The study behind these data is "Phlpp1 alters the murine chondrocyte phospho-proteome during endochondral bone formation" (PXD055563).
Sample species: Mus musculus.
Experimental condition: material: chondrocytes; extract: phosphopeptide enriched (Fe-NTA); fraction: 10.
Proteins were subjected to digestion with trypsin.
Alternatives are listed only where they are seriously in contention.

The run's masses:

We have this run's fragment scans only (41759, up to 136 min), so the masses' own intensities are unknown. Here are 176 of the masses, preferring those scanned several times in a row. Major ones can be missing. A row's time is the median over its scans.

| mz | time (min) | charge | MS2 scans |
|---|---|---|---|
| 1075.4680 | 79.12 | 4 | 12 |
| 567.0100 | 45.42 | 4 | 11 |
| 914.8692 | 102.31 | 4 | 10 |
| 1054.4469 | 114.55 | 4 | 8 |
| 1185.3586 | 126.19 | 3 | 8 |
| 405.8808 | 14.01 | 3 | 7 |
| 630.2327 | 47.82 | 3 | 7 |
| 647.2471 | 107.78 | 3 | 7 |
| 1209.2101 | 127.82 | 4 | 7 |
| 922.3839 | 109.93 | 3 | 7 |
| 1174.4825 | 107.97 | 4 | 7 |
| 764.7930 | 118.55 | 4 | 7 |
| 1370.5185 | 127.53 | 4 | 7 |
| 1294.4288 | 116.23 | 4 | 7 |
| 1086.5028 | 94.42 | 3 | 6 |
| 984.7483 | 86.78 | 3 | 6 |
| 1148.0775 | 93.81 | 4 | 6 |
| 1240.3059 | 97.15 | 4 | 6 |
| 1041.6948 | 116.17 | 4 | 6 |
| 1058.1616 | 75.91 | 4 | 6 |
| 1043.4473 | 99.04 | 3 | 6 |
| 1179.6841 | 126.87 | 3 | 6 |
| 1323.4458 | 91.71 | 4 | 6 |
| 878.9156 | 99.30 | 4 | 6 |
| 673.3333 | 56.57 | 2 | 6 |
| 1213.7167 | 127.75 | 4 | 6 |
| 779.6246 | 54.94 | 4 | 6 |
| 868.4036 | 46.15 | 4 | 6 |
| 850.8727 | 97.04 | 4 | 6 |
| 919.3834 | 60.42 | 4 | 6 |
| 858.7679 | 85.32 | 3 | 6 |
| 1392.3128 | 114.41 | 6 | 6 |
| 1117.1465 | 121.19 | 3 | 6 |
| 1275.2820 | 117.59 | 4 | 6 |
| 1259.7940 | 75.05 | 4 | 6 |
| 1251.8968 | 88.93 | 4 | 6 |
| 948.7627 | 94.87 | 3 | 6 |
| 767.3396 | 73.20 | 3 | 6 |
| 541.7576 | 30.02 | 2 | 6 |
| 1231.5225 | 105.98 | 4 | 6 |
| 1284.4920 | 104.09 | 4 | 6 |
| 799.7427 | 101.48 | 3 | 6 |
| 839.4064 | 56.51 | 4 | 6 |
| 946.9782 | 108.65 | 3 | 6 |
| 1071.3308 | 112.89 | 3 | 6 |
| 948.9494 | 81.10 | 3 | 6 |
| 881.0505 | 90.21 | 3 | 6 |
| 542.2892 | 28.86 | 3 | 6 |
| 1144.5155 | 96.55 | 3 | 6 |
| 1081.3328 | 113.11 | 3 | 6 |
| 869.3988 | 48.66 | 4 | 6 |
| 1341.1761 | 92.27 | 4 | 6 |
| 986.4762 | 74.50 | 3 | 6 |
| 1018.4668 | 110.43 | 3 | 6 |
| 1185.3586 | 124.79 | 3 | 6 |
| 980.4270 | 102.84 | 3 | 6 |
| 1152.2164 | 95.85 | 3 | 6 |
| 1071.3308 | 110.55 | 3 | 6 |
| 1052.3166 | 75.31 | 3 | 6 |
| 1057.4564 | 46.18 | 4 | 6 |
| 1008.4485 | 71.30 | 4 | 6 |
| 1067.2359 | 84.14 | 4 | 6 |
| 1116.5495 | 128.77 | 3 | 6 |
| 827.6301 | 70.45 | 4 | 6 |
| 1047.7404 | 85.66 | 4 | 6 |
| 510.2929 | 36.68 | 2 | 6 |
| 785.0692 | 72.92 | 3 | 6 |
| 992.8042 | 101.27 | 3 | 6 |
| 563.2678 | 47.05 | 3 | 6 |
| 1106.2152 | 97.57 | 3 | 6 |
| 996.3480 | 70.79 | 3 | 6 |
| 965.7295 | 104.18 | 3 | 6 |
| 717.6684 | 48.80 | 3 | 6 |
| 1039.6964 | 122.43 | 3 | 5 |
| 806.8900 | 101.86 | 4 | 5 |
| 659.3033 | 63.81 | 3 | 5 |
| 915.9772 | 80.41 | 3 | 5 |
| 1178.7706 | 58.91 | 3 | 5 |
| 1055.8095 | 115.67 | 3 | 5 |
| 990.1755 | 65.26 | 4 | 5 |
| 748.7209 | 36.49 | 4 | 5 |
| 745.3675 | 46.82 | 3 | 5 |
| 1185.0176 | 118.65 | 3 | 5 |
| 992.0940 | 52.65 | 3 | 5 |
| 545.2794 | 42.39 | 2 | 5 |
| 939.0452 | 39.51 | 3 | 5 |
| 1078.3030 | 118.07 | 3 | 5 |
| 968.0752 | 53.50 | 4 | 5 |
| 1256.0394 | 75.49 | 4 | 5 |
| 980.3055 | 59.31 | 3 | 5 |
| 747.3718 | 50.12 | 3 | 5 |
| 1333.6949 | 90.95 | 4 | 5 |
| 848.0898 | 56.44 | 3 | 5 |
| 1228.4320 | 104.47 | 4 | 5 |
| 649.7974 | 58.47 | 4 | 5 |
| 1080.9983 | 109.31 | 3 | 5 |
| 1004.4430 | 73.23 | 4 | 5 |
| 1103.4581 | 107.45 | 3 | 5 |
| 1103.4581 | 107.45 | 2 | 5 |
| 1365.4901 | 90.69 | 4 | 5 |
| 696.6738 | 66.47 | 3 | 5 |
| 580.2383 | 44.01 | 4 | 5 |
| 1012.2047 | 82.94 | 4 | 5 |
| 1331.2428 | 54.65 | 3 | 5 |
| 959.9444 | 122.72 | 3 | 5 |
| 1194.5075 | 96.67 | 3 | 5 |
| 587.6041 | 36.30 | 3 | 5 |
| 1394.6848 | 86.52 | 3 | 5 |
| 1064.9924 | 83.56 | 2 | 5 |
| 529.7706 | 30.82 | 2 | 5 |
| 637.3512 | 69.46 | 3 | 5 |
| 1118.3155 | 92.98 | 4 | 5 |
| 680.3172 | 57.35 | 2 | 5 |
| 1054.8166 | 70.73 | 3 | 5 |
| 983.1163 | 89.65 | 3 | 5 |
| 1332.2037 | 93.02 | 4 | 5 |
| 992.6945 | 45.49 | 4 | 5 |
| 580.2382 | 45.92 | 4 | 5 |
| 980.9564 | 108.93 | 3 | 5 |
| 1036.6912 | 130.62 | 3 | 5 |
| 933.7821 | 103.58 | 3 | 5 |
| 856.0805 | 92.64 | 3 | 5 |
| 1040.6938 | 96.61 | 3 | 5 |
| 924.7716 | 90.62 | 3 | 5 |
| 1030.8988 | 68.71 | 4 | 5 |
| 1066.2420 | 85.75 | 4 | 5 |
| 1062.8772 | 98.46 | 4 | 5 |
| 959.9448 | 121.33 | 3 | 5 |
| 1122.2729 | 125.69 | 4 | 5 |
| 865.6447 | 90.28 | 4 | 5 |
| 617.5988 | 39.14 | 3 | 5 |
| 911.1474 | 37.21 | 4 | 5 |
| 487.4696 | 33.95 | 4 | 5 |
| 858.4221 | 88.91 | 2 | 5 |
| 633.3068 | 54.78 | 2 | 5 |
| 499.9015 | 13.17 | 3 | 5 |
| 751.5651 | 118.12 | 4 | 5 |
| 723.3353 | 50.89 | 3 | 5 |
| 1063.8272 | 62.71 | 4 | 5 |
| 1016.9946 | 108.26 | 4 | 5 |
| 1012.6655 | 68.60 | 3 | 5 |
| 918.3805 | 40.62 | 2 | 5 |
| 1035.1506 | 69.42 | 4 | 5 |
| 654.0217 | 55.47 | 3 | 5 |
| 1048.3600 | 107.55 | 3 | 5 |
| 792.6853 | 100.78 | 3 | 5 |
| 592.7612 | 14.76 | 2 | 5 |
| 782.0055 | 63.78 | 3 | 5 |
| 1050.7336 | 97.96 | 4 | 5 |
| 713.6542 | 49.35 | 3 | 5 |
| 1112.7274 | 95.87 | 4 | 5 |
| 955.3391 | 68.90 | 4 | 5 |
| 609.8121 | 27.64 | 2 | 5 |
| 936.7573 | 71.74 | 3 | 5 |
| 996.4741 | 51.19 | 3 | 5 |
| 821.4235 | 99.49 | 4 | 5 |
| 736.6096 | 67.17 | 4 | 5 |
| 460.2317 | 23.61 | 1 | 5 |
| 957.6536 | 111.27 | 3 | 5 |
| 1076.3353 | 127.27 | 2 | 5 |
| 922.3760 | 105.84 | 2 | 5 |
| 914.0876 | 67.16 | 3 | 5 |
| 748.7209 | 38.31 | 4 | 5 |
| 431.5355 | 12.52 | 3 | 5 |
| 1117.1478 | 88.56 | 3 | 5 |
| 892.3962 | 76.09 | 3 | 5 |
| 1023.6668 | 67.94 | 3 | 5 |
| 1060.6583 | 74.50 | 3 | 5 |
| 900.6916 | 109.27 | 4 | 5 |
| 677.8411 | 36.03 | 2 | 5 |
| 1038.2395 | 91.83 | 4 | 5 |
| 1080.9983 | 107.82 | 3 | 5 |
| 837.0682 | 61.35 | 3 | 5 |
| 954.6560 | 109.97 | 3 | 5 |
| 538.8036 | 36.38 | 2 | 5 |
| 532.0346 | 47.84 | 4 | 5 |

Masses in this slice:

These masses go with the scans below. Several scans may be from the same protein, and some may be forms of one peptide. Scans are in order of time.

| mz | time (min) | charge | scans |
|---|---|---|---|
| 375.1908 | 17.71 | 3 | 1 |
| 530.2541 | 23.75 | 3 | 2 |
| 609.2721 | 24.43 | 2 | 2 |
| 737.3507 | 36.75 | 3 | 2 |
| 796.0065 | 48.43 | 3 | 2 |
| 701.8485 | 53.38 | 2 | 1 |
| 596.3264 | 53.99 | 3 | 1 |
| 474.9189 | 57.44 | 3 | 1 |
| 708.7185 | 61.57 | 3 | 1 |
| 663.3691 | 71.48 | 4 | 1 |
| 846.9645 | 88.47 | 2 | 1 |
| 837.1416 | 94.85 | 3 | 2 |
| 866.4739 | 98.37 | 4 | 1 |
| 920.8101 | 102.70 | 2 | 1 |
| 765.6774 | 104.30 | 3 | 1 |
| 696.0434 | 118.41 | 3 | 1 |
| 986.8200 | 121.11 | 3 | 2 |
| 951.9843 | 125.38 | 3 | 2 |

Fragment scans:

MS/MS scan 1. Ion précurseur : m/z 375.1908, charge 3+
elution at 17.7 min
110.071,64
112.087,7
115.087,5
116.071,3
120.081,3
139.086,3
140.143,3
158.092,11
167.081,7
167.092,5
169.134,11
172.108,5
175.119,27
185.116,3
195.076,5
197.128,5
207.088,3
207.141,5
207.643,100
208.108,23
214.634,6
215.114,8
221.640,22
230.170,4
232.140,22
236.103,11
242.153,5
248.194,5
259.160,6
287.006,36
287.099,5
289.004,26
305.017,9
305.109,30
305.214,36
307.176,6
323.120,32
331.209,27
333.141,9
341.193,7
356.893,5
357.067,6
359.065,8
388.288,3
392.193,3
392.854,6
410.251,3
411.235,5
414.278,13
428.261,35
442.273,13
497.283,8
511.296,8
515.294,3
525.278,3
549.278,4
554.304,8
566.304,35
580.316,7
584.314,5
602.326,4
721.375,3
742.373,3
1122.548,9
Assigned peaks: 175.119 y1 +R; 232.140 y2 +G; 331.209 y3 +V; 428.261 y4 +P; 214.634 y4(2+); 515.294 y5 +S; 442.273 b1 +(+304.21)-H; 221.640 b1(2+); 158.092 y1-17; 215.114 y2-17; 410.251 y4-18; 411.235 y4-17; 497.283 y5-18; 584.314 y6-98; 511.296 b2-98; 414.278 a1; 110.071 imm. H; 112.087 imm. R-17; 305.214 tag ion
Best hit: (+304.21)-HS(+79.97)SPVGR
Chance of being right: 70%
Other contenders: (+304.21)-HSS(+79.97)PVGR (confidence 30%)
The site of the modification is ambiguous.
Protein: CAP-Gly domain-containing linker protein 2 (Clip2, Q9Z0H8)

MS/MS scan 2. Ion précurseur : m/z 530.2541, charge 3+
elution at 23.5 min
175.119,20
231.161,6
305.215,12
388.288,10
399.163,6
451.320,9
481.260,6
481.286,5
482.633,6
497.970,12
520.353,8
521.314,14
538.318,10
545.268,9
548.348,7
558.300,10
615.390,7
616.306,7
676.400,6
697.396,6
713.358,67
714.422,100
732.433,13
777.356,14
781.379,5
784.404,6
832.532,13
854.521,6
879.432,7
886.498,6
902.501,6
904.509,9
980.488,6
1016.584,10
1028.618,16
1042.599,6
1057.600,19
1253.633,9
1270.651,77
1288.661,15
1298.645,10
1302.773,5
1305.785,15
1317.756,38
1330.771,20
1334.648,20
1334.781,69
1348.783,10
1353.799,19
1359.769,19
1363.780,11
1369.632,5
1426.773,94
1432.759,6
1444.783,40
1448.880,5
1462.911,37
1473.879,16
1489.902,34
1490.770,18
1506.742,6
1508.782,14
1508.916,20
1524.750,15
Assigned peaks: 175.119 y1 +R; 777.356 y7; 231.161 b1(2+) +(+304.21)-R; 548.348 b2 +S; 980.488 b6; 545.268 y5-64; 616.306 y6-64; 713.358 y7-64; 714.422 b4-98; 520.353 a2; 305.215 tag ion
Best hit: (+304.21)-RSPS(+79.97)PAAM(+15.99)SER
Chance of being right: 75%
Other contenders: (+304.21)-RSPSPAAM(+15.99)S(+79.97)ER (confidence 15%)
The site of the modification is ambiguous.
Protein: VCP nuclear cofactor family member 1 (Vcf1, A2A6P4)

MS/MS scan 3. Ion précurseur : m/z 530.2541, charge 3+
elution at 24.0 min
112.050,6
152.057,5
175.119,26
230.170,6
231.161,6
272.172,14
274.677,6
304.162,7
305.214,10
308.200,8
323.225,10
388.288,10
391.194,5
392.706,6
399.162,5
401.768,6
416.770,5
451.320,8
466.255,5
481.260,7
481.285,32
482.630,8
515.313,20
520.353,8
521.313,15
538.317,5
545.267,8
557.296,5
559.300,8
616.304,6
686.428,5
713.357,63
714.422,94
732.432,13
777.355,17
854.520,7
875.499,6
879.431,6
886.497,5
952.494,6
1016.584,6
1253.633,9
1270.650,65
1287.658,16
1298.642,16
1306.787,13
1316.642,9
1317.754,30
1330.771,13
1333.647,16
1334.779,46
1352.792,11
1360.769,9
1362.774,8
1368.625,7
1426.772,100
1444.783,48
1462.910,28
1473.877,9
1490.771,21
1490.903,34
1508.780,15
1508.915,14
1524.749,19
Assigned peaks: 175.119 y1 +R; 304.162 y2 +E; 391.194 y3 +S; 777.355 y7; 231.161 b1(2+) +(+304.21)-R; 274.677 b2(2+) +S; 545.267 y5-64; 616.304 y6-64; 713.357 y7-64; 714.422 b4-98; 520.353 a2; 305.214 tag ion
Best hit: (+304.21)-RSPS(+79.97)PAAM(+15.99)SER
Chance of being right: 90%
Other contenders: (+304.21)-RS(+79.97)PSPAAM(+15.99)SER (confidence 5%)
The site of the modification is ambiguous.
Protein: VCP nuclear cofactor family member 1 (Vcf1, A2A6P4)

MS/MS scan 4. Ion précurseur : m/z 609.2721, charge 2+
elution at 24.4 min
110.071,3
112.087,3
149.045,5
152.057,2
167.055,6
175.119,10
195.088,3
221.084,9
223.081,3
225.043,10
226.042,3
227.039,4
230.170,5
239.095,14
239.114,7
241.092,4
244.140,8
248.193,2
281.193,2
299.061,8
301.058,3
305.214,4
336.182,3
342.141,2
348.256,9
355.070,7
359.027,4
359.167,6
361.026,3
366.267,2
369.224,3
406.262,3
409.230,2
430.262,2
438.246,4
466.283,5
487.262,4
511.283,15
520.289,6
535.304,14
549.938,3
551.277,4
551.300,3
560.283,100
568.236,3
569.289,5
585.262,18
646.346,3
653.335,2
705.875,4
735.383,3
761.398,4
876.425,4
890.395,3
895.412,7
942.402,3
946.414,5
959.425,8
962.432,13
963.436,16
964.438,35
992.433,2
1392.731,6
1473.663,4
Assigned peaks: 175.119 y1 +R; 406.262 b1 +(+304.21)-T; 535.304 b2 +E; 761.398 b4 +PE; 876.425 b5 +D; 244.140 y2-98; 359.167 y3-98; 585.262 y5-98; 560.283 prec-98(2+); 112.087 imm. R-17; 305.214 tag ion
Best hit: (+304.21)-TEPEDS(+79.97)R
Chance of being right: 98%
Protein: NGFI-A-binding protein 1 (Nab1, Q61122)

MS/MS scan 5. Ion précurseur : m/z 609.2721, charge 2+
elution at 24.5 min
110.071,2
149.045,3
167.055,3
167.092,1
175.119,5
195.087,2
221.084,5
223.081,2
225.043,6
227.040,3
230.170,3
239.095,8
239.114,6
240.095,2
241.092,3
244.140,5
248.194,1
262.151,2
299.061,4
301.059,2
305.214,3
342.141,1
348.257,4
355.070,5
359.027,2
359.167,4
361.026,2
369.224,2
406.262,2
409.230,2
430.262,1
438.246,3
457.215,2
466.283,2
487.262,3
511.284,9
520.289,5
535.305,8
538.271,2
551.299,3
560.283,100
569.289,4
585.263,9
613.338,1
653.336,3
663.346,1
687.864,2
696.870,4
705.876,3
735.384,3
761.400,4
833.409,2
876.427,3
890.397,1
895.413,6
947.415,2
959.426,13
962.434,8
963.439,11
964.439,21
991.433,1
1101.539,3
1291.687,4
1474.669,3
Same precursor as scan 4 and at about the same time. Shared peaks include that scan's b1, b2, b4, b5 and y1.
Assigned peaks: 175.119 y1 +R; 406.262 b1 +(+304.21)-T; 535.305 b2 +E; 761.400 b4 +PE; 876.427 b5 +D; 244.140 y2-98; 359.167 y3-98; 585.263 y5-98; 560.283 prec-98(2+); 305.214 tag ion
Best hit: (+304.21)-TEPEDS(+79.97)R
Chance of being right: 98%
Protein: NGFI-A-binding protein 1 (Nab1, Q61122)

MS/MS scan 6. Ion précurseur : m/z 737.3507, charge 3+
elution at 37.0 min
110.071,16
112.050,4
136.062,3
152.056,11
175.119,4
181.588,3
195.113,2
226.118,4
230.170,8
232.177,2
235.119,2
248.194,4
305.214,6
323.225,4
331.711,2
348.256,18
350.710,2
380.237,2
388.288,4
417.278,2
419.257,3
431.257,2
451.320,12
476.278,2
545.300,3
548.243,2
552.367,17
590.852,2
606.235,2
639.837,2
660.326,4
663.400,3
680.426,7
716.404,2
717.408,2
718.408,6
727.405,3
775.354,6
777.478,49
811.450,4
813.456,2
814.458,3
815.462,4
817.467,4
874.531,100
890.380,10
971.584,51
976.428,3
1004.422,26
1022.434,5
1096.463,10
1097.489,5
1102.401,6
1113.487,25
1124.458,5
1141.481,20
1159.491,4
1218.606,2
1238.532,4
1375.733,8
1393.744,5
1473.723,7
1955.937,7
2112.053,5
Assigned peaks: 451.320 y1 +K(+304.21); 552.367 y2 +T; 680.426 y3 +Q; 777.478 y4 +P; 874.531 y5 +P; 971.584 y6 +P; 419.257 b1 +(+304.21)-N; 476.278 b2 +G; 1102.401 b7; 663.400 y3-17; 331.711 y3-18(2+); 380.237 y4-18(2+); 545.300 b3-98; 660.326 b4-98; 775.354 b5-98; 890.380 b6-98; 1004.422 b7-98; 1141.481 b8-98; 1238.532 b9-98; 195.113 internal-PP; 226.118 internal-PQ; 235.119 internal-HP; 110.071 imm. H; 305.214 tag ion
Best hit: (+304.21)-NGS(+79.97)DDDNHPPPQTK(+304.21)
Chance of being right: 99%
Protein: VCP nuclear cofactor family member 1 (Vcf1, A2A6P4)

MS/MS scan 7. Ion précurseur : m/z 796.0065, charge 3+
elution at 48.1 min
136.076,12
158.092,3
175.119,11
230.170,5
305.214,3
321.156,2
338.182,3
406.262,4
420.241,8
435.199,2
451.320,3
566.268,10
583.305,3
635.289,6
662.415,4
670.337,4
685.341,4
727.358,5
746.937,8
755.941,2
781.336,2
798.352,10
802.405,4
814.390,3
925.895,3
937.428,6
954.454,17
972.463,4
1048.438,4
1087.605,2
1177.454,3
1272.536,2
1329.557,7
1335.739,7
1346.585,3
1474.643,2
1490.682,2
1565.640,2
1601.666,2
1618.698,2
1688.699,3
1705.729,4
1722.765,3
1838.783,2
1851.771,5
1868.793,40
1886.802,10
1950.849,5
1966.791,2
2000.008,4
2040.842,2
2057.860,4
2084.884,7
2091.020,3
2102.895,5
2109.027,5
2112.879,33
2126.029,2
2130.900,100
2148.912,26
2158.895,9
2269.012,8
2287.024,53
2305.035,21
Assigned peaks: 175.119 y1 +R; 338.182 y2 +Y; 566.268 y5 +GGN; 420.241 b1 +(+304.21)-D; 583.305 b2 +Y; 670.337 b3 +S; 727.358 b4 +G; 814.390 b5 +S; 1490.682 b11; 158.092 y1-17; 321.156 y2-17; 435.199 y3-17; 635.289 y6-98; 798.352 y7-98; 954.454 y8-98; 1346.585 y12-98; 1474.643 y13-98; 781.336 y14-98(2+); 1618.698 y15-98; 1705.729 y16-98; 1868.793 y17-98; 1722.765 b13-98; 1950.849 b16-98; 136.076 imm. Y; 305.214 tag ion
Best hit: (+304.21)-DYSGSQGGYDRYS(+79.97)GGNYR
Chance of being right: 99%
Protein: RNA-binding protein 3 (Rbm3, O89086)

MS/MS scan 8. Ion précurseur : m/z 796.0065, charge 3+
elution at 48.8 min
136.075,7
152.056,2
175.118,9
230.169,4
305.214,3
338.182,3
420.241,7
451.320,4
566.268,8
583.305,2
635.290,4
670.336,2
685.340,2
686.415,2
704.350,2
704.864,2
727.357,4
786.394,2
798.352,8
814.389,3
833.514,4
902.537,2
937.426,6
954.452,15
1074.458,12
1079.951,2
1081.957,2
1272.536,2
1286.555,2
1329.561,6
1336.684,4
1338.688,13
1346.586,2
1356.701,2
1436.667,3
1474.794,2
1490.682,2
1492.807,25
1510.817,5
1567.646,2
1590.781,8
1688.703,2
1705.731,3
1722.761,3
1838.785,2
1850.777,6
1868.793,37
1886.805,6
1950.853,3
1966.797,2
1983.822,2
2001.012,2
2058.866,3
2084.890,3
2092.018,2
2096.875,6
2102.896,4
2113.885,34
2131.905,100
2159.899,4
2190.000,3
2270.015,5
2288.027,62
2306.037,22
Same precursor as scan 7. The peaks in common include scan 7's b2, b3, b4, b5, b11, y1, y2 and y5.
Assigned peaks: 175.118 y1 +R; 338.182 y2 +Y; 566.268 y5 +GGN; 420.241 b1 +(+304.21)-D; 583.305 b2 +Y; 670.336 b3 +S; 727.357 b4 +G; 814.389 b5 +S; 1490.682 b11; 635.290 y6-98; 798.352 y7-98; 954.452 y8-98; 1346.586 y12-98; 1705.731 y16-98; 1868.793 y17-98; 1722.761 b13-98; 1950.853 b16-98; 786.394 a5; 136.075 imm. Y; 305.214 tag ion
Best hit: (+304.21)-DYSGSQGGYDRYS(+79.97)GGNYR
Chance of being right: 99%
Protein: RNA-binding protein 3 (Rbm3, O89086)

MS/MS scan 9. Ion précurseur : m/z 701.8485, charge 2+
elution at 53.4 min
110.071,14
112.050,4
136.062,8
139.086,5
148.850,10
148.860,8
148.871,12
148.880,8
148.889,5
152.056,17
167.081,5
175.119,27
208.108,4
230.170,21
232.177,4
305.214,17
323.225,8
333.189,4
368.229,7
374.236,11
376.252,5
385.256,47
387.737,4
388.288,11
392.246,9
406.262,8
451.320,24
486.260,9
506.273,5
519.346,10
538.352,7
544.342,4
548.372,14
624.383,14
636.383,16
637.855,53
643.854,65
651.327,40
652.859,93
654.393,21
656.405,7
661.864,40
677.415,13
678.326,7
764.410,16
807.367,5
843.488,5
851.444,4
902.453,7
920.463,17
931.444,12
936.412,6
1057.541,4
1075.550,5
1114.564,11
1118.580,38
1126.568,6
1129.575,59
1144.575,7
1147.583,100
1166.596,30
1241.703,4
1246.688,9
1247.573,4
Assigned peaks: 175.119 y1 +R; 385.256 y3 +PI; 392.246 b1 +(+304.21)-S; 651.327 b4 +SGD; 764.410 b5 +L; 851.444 b6 +S; 368.229 y3-17; 654.393 y6-98; 920.463 b7-98; 652.859 prec-98(2+); 305.214 tag ion
Best hit: (+304.21)-SSGDLSS(+79.97)PIR
Chance of being right: 98%
Protein: Scavenger receptor class F member 1 (Scarf1, Q5ND28)

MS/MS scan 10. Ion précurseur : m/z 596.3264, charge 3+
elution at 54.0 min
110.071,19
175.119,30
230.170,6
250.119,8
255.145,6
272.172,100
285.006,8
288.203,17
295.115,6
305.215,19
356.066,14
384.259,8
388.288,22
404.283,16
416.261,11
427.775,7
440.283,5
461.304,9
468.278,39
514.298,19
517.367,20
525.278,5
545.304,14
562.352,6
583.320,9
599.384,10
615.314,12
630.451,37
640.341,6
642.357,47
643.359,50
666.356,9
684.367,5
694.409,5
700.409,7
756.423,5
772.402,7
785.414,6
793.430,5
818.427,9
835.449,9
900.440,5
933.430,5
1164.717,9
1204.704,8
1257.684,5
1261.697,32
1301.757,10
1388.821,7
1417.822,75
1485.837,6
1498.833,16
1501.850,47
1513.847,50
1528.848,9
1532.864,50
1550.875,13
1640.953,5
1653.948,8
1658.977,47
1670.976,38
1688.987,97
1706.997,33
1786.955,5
Assigned peaks: 175.119 y1 +R; 272.172 y2 +P; 933.430 y8; 404.283 b1 +(+304.21)-V; 517.367 b2 +L; 630.451 b3 +L; 384.259 b4(2+) +H; 427.775 b5(2+) +S; 1164.717 b8 +PGR; 255.145 y2-17; 525.278 y5-98; 835.449 y8-98; 643.359 y12-98(2+); 1417.822 b11-98; 1786.955 prec; 110.071 imm. H; 305.215 tag ion
Best hit: (+304.21)-VLLHSPGRPSS(+79.97)PR
Chance of being right: 95%
Protein: PDZ and LIM domain protein 2 (Pdlim2, Q8R1G6)

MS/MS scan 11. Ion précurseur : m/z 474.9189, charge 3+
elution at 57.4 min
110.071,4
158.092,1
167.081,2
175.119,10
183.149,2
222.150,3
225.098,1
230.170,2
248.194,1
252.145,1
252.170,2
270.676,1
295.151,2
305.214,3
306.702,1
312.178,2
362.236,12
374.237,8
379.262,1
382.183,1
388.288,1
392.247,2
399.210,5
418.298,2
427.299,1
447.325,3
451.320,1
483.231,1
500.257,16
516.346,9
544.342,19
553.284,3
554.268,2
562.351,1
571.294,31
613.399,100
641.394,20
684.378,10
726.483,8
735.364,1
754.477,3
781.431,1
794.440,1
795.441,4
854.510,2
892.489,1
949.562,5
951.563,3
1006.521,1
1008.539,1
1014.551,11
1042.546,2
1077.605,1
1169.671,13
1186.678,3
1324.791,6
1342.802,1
Assigned peaks: 175.119 y1 +R; 312.178 y2 +H; 399.210 y3 +S; 500.257 y4 +T; 571.294 y5 +A; 684.378 y6 +L; 781.431 y7 +P; 362.236 b1 +(+304.21)-G; 158.092 y1-17; 295.151 y2-17; 382.183 y3-17; 483.231 y4-17; 553.284 y5-18; 554.268 y5-17; 544.342 b3-98; 641.394 b4-98; 754.477 b5-98; 1006.521 b7-18; 447.325 a2; 225.098 internal-SH; 110.071 imm. H; 305.214 tag ion
Best hit: (+304.21)-GIS(+79.97)PLATSHR
Chance of being right: 99%
Protein: Coiled-coil domain-containing protein 66 (Ccdc66, Q6NS45)

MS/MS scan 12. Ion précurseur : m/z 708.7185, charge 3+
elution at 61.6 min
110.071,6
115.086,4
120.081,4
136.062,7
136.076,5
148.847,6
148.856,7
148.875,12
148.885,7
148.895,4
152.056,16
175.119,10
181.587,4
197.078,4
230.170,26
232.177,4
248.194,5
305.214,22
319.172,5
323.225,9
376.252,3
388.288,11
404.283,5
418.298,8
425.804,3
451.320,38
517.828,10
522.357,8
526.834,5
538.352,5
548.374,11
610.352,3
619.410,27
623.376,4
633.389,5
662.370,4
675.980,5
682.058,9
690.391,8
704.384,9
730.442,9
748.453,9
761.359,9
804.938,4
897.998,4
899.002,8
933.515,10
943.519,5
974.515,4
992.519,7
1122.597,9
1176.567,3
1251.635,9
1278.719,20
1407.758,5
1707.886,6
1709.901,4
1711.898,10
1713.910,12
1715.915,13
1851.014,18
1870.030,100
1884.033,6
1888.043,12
Assigned peaks: 451.320 y1 +K(+304.21); 522.357 y2 +A; 619.410 y3 +P; 748.453 y4 +E; 992.519 y6 +ED; 418.298 b1 +(+304.21)-L; 425.804 b2(2+) +K(+304.21); 730.442 y4-18; 974.515 y6-18; 1176.567 y8-98; 804.938 y9-98(2+); 517.828 b4-98(2+); 1278.719 b6-98; 1407.758 b7-98; 704.384 b7-98(2+); 305.214 tag ion
Best hit: (+304.21)-LK(+304.21)S(+79.97)DEDEPAK(+304.21)
Chance of being right: 99%
Protein: 40S small subunit processome assembly factor 1 (Fsaf1, Q8CIL4)

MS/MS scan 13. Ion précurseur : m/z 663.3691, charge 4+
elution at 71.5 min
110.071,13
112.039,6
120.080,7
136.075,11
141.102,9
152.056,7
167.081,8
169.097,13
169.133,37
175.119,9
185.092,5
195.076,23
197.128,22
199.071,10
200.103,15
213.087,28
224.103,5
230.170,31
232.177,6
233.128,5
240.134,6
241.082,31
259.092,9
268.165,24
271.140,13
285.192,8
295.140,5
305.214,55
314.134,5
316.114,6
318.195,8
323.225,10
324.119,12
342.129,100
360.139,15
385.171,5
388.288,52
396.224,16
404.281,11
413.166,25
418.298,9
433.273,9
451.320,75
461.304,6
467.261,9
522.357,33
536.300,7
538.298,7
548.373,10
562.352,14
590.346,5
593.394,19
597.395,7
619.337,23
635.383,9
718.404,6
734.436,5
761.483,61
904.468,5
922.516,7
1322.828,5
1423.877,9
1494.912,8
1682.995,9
Assigned peaks: 451.320 y1 +K(+304.21); 522.357 y2 +A; 593.394 y3 +A; 761.483 y5 +PA; 597.395 y6(2+) +K(+304.21); 1322.828 y7 +E; 1423.877 y8 +T; 1494.912 y9 +A; 1682.995 y11 +ST; 259.092 b2 +(+42.01)-SE; 360.139 b3 +T; 241.082 b2-18; 342.129 b3-18; 413.166 b4-18; 240.134 internal-PAA; 268.165 internal-APV; 271.140 internal-AQA; 396.224 internal-PVAQ; 467.261 internal-PVAQA; 538.298 internal-PVAQAA; 734.436 internal-ATEK(+304.21); 305.214 tag ion
Best hit: (+42.01)-SETAPVAQAASTATEK(+304.21)PAAAK(+304.21)
Chance of being right: 99%
Protein: Histone H1.1 (H1-1, P43275)

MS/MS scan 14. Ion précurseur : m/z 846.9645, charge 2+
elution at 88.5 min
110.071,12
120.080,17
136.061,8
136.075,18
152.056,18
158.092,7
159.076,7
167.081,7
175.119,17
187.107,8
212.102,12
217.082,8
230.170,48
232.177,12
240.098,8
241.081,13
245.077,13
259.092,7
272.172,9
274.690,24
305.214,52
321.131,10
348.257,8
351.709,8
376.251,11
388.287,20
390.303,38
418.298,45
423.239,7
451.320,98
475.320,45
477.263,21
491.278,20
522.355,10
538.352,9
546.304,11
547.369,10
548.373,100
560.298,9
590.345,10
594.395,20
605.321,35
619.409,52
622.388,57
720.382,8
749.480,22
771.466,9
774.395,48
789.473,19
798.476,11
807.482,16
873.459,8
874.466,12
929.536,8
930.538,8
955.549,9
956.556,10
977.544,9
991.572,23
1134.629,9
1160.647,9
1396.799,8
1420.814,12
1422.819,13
Assigned peaks: 451.320 y1 +K(+304.21); 522.355 y2 +A; 619.409 y3 +P; 418.298 b1 +(+304.21)-I; 475.320 b2 +G; 622.388 b3 +F; 789.473 y5-98; 390.303 a1; 594.395 a3; 120.080 imm. F; 305.214 tag ion
Best hit: (+304.21)-IGFPSTS(+79.97)PAK(+304.21)
Chance of being right: 55%
Other contenders: (+304.21)-IGFPS(+79.97)TSPAK(+304.21) (confidence 35%); (+304.21)-IGFPST(+79.97)SPAK(+304.21) (confidence 5%)
The site of the modification is ambiguous.
Protein: CAP-Gly domain-containing linker protein 2 (Clip2, Q9Z0H8)

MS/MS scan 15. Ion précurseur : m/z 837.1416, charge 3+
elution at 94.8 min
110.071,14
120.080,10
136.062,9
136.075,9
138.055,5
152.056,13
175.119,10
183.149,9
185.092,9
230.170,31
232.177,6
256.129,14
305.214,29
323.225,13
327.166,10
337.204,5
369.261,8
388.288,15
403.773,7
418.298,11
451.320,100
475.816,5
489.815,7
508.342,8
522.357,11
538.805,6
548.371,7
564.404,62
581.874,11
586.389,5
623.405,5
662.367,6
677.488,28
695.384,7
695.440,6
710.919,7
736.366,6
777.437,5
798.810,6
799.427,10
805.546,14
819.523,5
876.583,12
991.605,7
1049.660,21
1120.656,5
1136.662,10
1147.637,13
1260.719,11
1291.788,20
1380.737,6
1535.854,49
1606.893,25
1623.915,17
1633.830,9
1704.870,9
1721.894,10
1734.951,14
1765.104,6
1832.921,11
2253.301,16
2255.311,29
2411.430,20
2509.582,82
Assigned peaks: 451.320 y1 +K(+304.21); 564.404 y2 +L; 677.488 y3 +I; 805.546 y4 +Q; 876.583 y5 +A; 991.605 y6 +D; 1120.656 y7 +E; 369.261 b1(2+) +(+304.21)-K(+304.21); 538.805 b4(2+) +S(+79.97)TA; 1147.637 b5 +A; 1260.719 b6 +L; 695.384 b7(2+) +E; 1633.830 b9 +ED; 1704.870 b10 +A; 1832.921 b11 +Q; 403.773 b2-98(2+); 489.815 b4-98(2+); 1049.660 b5-98; 581.874 b6-98(2+); 1291.788 b7-98; 710.919 b8-98(2+); 1535.854 b9-98; 1606.893 b10-98; 1734.951 b11-98; 305.214 tag ion
Best hit: (+304.21)-K(+304.21)S(+79.97)TAALEEDAQILK(+304.21)
Chance of being right: 95%
Protein: Rho guanine nucleotide exchange factor 7 (Arhgef7, Q9ES28) (or a close relative)

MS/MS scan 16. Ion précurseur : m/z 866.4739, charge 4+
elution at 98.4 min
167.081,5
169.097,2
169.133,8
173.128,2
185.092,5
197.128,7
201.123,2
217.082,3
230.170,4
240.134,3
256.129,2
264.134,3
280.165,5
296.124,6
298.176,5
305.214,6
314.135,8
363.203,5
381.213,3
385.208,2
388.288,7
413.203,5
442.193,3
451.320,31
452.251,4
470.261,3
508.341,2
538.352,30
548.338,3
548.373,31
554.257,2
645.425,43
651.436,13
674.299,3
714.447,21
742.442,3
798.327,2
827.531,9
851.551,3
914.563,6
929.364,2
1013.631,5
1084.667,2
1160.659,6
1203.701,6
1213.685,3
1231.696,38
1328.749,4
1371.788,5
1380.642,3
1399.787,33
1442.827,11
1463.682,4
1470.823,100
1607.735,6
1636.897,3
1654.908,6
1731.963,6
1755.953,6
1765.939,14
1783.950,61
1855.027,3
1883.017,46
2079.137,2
Assigned peaks: 451.320 y1 +K(+304.21); 548.373 y2 +P; 645.425 y3 +P; 1160.659 b7; 1231.696 b8 +A; 1328.749 b9 +P; 1399.787 b10 +A; 1470.823 b11 +A; 1654.908 b13 +PS; 1783.950 b14 +E; 1883.017 b15 +V; 2079.137 b17 +PV; 714.447 y4-98; 827.531 y5-98; 914.563 y6-98; 1013.631 y7-98; 1084.667 y8-98; 1213.685 b8-18; 1636.897 b13-18; 1765.939 b14-18; 1203.701 a8; 1371.788 a10; 1442.827 a11; 1755.953 a14; 1855.027 a15; 167.081 internal-PS-18; 169.097 internal-AP; 169.133 internal-VP-28; 173.128 internal-VT-28; 185.092 internal-PS; 197.128 internal-VP; 201.123 internal-VT; 217.082 internal-SE; 240.134 internal-APA; 256.129 internal-SAP; 280.165 internal-PVT-18; 296.124 internal-PSE-18; 298.176 internal-PVT; 314.135 internal-PSE; 413.203 internal-PSEV; 470.261 internal-PVTTA; 305.214 tag ion
Best hit: (+304.21)-LREELQSAPAAPSEVPVTTAVSLS(+79.97)PPK(+304.21)
Chance of being right: 99%
Protein: 40S small subunit processome assembly factor 1 (Fsaf1, Q8CIL4)

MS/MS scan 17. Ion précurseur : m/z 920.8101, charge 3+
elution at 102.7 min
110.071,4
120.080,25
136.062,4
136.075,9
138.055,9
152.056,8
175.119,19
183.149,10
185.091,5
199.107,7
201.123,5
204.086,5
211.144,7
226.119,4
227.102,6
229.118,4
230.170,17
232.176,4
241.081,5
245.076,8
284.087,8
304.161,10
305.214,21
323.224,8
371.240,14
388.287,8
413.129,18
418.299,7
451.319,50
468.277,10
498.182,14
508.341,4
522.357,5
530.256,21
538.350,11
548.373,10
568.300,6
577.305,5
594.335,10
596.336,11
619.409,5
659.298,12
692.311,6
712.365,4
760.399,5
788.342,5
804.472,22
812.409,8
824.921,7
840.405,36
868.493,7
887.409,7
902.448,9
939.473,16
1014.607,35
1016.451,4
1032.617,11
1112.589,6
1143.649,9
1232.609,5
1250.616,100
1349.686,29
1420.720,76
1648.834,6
Assigned peaks: 175.119 y1 +R; 371.240 y3 +PV; 692.311 y6 +PGS(+79.97); 902.448 y8 +PL; 1112.589 y10 +PL; 568.300 b7(2+); 1250.616 b8 +D; 1349.686 b9 +V; 1420.720 b10 +A; 760.399 b11(2+) +V; 1648.834 b12 +E; 824.921 b12(2+); 594.335 y6-98; 804.472 y8-98; 1014.607 y10-98; 1143.649 y11-98; 1232.609 b8-18; 183.149 internal-PL-28; 199.107 internal-EP-28; 201.123 internal-VE-28; 211.144 internal-PL; 227.102 internal-EP; 229.118 internal-VE; 245.076 internal-ED; 305.214 tag ion
Best hit: (+304.21)-RDSETIEDVAVEPLPLPGS(+79.97)PVR
Chance of being right: 90%
Protein: 40S small subunit processome assembly factor 1 (Fsaf1, Q8CIL4)

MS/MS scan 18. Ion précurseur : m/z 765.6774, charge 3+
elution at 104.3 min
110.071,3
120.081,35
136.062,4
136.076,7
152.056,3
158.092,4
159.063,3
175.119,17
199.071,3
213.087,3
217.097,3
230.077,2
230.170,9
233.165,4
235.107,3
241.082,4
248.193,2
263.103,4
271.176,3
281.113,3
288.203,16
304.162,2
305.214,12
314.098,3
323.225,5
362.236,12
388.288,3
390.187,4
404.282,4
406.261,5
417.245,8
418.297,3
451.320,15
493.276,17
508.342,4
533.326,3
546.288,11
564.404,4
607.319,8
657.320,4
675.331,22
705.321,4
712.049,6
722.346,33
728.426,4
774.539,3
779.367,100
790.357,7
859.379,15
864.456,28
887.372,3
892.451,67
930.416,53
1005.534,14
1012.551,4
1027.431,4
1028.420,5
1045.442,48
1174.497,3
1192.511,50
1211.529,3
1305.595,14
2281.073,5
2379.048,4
Assigned peaks: 175.119 y1 +R; 288.203 y2 +L; 417.245 y3 +E; 546.288 y4 +E; 675.331 y5 +E; 790.357 y6 +D; 362.236 b1 +(+304.21)-G; 493.276 b2 +M; 607.319 b3 +N; 722.346 b4 +D; 779.367 b5 +G; 892.451 b6 +L; 1005.534 b7 +L; 158.092 y1-17; 271.176 y2-17; 657.320 y5-18; 859.379 y7-98; 930.416 y8-98; 1045.442 y9-98; 1192.511 y10-98; 1305.595 y11-98; 705.321 b4-17; 864.456 a6; 230.077 internal-ND; 235.107 internal-FD-28; 263.103 internal-FD; 120.081 imm. F; 305.214 tag ion
Best hit: (+304.21)-GMNDGLLFDAS(+79.97)DEEELR
Chance of being right: 99%
Protein: Fasciculation and elongation protein zeta-2 (Fez2, Q6TYB5)

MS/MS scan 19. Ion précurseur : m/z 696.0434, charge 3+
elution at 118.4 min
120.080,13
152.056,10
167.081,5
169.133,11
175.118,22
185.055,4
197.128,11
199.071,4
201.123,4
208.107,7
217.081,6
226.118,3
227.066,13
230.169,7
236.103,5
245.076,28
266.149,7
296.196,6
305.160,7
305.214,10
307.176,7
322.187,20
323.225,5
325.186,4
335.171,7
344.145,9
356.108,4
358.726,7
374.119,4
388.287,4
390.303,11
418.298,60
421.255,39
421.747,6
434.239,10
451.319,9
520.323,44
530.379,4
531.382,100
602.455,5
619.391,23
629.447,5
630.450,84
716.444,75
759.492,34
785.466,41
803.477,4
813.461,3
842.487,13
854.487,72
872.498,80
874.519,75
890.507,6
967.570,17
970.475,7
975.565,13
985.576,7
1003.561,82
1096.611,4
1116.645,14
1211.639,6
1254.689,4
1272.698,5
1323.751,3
Assigned peaks: 175.118 y1 +R; 322.187 y2 +F; 421.255 y3 +V; 520.323 y4 +V; 619.391 y5 +V; 716.444 y6 +P; 358.726 y6(2+); 970.475 y8 +SS(+79.97); 418.298 b1 +(+304.21)-I; 531.382 b2 +L; 630.450 b3 +V; 759.492 b4 +E; 874.519 b5 +D; 1003.561 b6 +E; 1116.645 b7 +L; 305.160 y2-17; 785.466 y7-98; 872.498 y8-98; 985.576 y9-98; 1272.698 b9-98; 390.303 a1; 602.455 a3; 975.565 a6; 169.133 internal-PV-28; 197.128 internal-PV; 201.123 internal-LS; 217.081 internal-ED-28; 227.066 internal-ED-18; 245.076 internal-ED; 296.196 internal-PVV; 344.145 internal-VED; 356.108 internal-EDE-18; 374.119 internal-EDE; 120.080 imm. F; 305.214 tag ion
Best hit: (+304.21)-ILVEDELSS(+79.97)PVVVFR
Chance of being right: 75%
Other contenders: (+304.21)-ILVEDELS(+79.97)SPVVVFR (confidence 20%)
The site of the modification is ambiguous.
Protein: Pyridoxal-dependent decarboxylase domain-containing protein 1 (Pdxdc1, Q99K01)

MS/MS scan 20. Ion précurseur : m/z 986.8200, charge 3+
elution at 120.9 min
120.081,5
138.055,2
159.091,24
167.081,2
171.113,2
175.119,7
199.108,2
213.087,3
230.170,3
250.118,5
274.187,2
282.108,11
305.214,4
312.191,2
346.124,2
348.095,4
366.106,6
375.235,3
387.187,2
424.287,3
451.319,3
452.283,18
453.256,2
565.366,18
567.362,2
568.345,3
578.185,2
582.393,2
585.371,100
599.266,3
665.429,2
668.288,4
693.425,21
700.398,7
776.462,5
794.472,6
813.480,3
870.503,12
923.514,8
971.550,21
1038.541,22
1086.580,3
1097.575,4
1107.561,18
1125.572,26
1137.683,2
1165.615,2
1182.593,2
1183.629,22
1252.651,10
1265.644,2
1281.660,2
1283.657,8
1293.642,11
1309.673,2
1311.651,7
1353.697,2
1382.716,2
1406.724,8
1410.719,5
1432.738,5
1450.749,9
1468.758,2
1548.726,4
Assigned peaks: 175.119 y1 +R; 274.187 y2 +V; 375.235 y3 +T; 585.371 y5 +PL; 700.398 y6 +D; 813.480 y7 +L; 870.503 y8 +G; 971.550 y9 +T; 1086.580 y10 +D; 1183.629 y11 +P; 1548.726 y14 +PTS(+79.97); 452.283 b1 +(+304.21)-F; 565.366 b2 +L; 693.425 b3 +Q; 794.472 b4 +T; 923.514 b5 +E; 1038.541 b6 +D; 1125.572 b7 +S; 1311.651 b8 +W; 1410.719 b9 +V; 567.362 y5-18; 568.345 y5-17; 1165.615 y11-18; 1252.651 y12-98; 1353.697 y13-98; 1450.749 y14-98; 776.462 b4-18; 1107.561 b7-18; 1293.642 b8-18; 424.287 a1; 665.429 a3; 1097.575 a7; 1283.657 a8; 1382.716 a9; 171.113 internal-GL; 199.108 internal-PT; 213.087 internal-PD; 312.191 internal-PLT; 346.124 internal-TED; 348.095 internal-PTS(+79.97)-18; 366.106 internal-PTS(+79.97); 387.187 internal-DTGL; 578.185 internal-PTS(+79.97)PD; 599.266 internal-PDTGLD; 120.081 imm. F; 159.091 imm. W; 305.214 tag ion
Best hit: (+304.21)-FLQTEDSWVPTS(+79.97)PDTGLDPLTVR
Chance of being right: 98%
Protein: Ribonuclease P protein subunit p25-like protein (Rpp25l, Q99JH1)

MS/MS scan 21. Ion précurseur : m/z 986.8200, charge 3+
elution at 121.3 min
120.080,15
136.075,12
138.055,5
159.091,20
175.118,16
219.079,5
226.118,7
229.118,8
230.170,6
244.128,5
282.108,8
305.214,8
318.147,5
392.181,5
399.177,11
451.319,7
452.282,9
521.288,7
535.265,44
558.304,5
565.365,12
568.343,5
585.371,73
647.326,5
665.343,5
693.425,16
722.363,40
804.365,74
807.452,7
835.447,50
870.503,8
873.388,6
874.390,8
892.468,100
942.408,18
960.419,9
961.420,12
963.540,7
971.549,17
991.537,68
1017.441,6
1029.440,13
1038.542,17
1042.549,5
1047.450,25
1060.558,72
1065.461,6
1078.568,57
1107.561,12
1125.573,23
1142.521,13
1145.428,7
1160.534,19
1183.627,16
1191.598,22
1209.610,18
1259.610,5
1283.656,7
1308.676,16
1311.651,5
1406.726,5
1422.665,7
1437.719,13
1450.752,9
The same precursor as scan 20 and at about the same time. Recurring here: that scan's b6, b7, b8, y1, y5, y8, y9 and y11.
Assigned peaks: 175.118 y1 +R; 585.371 y5; 870.503 y8 +GLD; 971.549 y9 +T; 1183.627 y11 +PD; 452.282 b1 +(+304.21)-F; 565.365 b2 +L; 693.425 b3 +Q; 1038.542 b6 +TED; 1125.573 b7 +S; 1311.651 b8 +W; 568.343 y5-17; 1450.752 y14-98; 1107.561 b7-18; 1283.656 a8; 120.080 imm. F; 159.091 imm. W; 305.214 tag ion
Best hit: (+304.21)-FLQTEDSWVPTS(+79.97)PDTGLDPLTVR
Chance of being right: 85%
Other contenders: (+304.21)-FLQTEDSWVPT(+79.97)SPDTGLDPLTVR (confidence 10%)
The site of the modification is ambiguous.
Protein: Ribonuclease P protein subunit p25-like protein (Rpp25l, Q99JH1)

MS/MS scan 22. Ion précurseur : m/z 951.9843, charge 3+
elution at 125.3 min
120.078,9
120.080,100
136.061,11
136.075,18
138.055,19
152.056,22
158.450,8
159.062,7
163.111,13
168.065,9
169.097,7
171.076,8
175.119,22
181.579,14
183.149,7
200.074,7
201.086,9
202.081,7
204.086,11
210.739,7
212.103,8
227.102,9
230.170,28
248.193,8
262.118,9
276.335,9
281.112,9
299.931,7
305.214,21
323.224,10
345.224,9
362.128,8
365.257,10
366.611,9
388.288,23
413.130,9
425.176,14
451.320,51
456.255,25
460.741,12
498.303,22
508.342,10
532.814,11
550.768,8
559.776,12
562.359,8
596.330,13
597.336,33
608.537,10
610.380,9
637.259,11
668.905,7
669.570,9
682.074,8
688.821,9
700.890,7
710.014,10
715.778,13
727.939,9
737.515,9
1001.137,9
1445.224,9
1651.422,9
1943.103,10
Assigned peaks: -
Best hit: unknown

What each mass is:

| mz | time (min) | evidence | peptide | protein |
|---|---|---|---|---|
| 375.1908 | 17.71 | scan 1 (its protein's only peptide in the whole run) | (+304.21)-HS(+79.97)SPVGR (site uncertain) | Clip2 (rests on one peptide) |
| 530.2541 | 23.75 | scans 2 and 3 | (+304.21)-RSPS(+79.97)PAAM(+15.99)SER (site uncertain) | Vcf1 |
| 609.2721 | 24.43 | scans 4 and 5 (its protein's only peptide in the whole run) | (+304.21)-TEPEDS(+79.97)R | Nab1 (rests on one peptide) |
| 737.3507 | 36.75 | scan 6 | (+304.21)-NGS(+79.97)DDDNHPPPQTK(+304.21) | Vcf1 |
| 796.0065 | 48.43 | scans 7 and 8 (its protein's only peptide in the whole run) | (+304.21)-DYSGSQGGYDRYS(+79.97)GGNYR | Rbm3 (rests on one peptide) |
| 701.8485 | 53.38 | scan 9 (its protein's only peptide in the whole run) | (+304.21)-SSGDLSS(+79.97)PIR | Scarf1 (rests on one peptide) |
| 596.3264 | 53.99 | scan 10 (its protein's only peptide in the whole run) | (+304.21)-VLLHSPGRPSS(+79.97)PR | Pdlim2 (rests on one peptide) |
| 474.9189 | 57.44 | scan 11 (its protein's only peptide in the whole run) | (+304.21)-GIS(+79.97)PLATSHR | Ccdc66 (rests on one peptide) |
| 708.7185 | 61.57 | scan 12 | (+304.21)-LK(+304.21)S(+79.97)DEDEPAK(+304.21) | Fsaf1 |
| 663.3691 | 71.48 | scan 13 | (+42.01)-SETAPVAQAASTATEK(+304.21)PAAAK(+304.21) | H1-1 |
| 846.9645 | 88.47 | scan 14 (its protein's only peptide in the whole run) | (+304.21)-IGFPSTS(+79.97)PAK(+304.21) (site uncertain) | Clip2 (rests on one peptide) |
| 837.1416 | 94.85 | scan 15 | (+304.21)-K(+304.21)S(+79.97)TAALEEDAQILK(+304.21) | Arhgef7 (or a close relative) |
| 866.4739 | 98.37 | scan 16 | (+304.21)-LREELQSAPAAPSEVPVTTAVSLS(+79.97)PPK(+304.21) | Fsaf1 |
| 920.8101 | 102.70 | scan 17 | (+304.21)-RDSETIEDVAVEPLPLPGS(+79.97)PVR | Fsaf1 |
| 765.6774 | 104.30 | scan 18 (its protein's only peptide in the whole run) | (+304.21)-GMNDGLLFDAS(+79.97)DEEELR | Fez2 (rests on one peptide) |
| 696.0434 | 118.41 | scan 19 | (+304.21)-ILVEDELSS(+79.97)PVVVFR (site uncertain) | Pdxdc1 |
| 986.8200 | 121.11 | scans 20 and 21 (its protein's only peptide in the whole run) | (+304.21)-FLQTEDSWVPTS(+79.97)PDTGLDPLTVR | Rpp25l (rests on one peptide) |
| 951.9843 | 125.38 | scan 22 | no label | - |

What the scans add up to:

- Scans 1 and 14: 2 peptides of CAP-Gly domain-containing linker protein 2 (Clip2, Q9Z0H8). These scans cover residues 16-22 and 289-298 of its 1047 residues.
- Scans 2, 3 and 6: 2 peptides of VCP nuclear cofactor family member 1 (Vcf1, A2A6P4). These scans cover residues 61-71 and 80-93 of its 185 residues.
- Scans 12, 16 and 17: 3 peptides of 40S small subunit processome assembly factor 1 (Fsaf1, Q8CIL4). These scans cover residues 49-70, 83-109 and 129-138 of its 281 residues.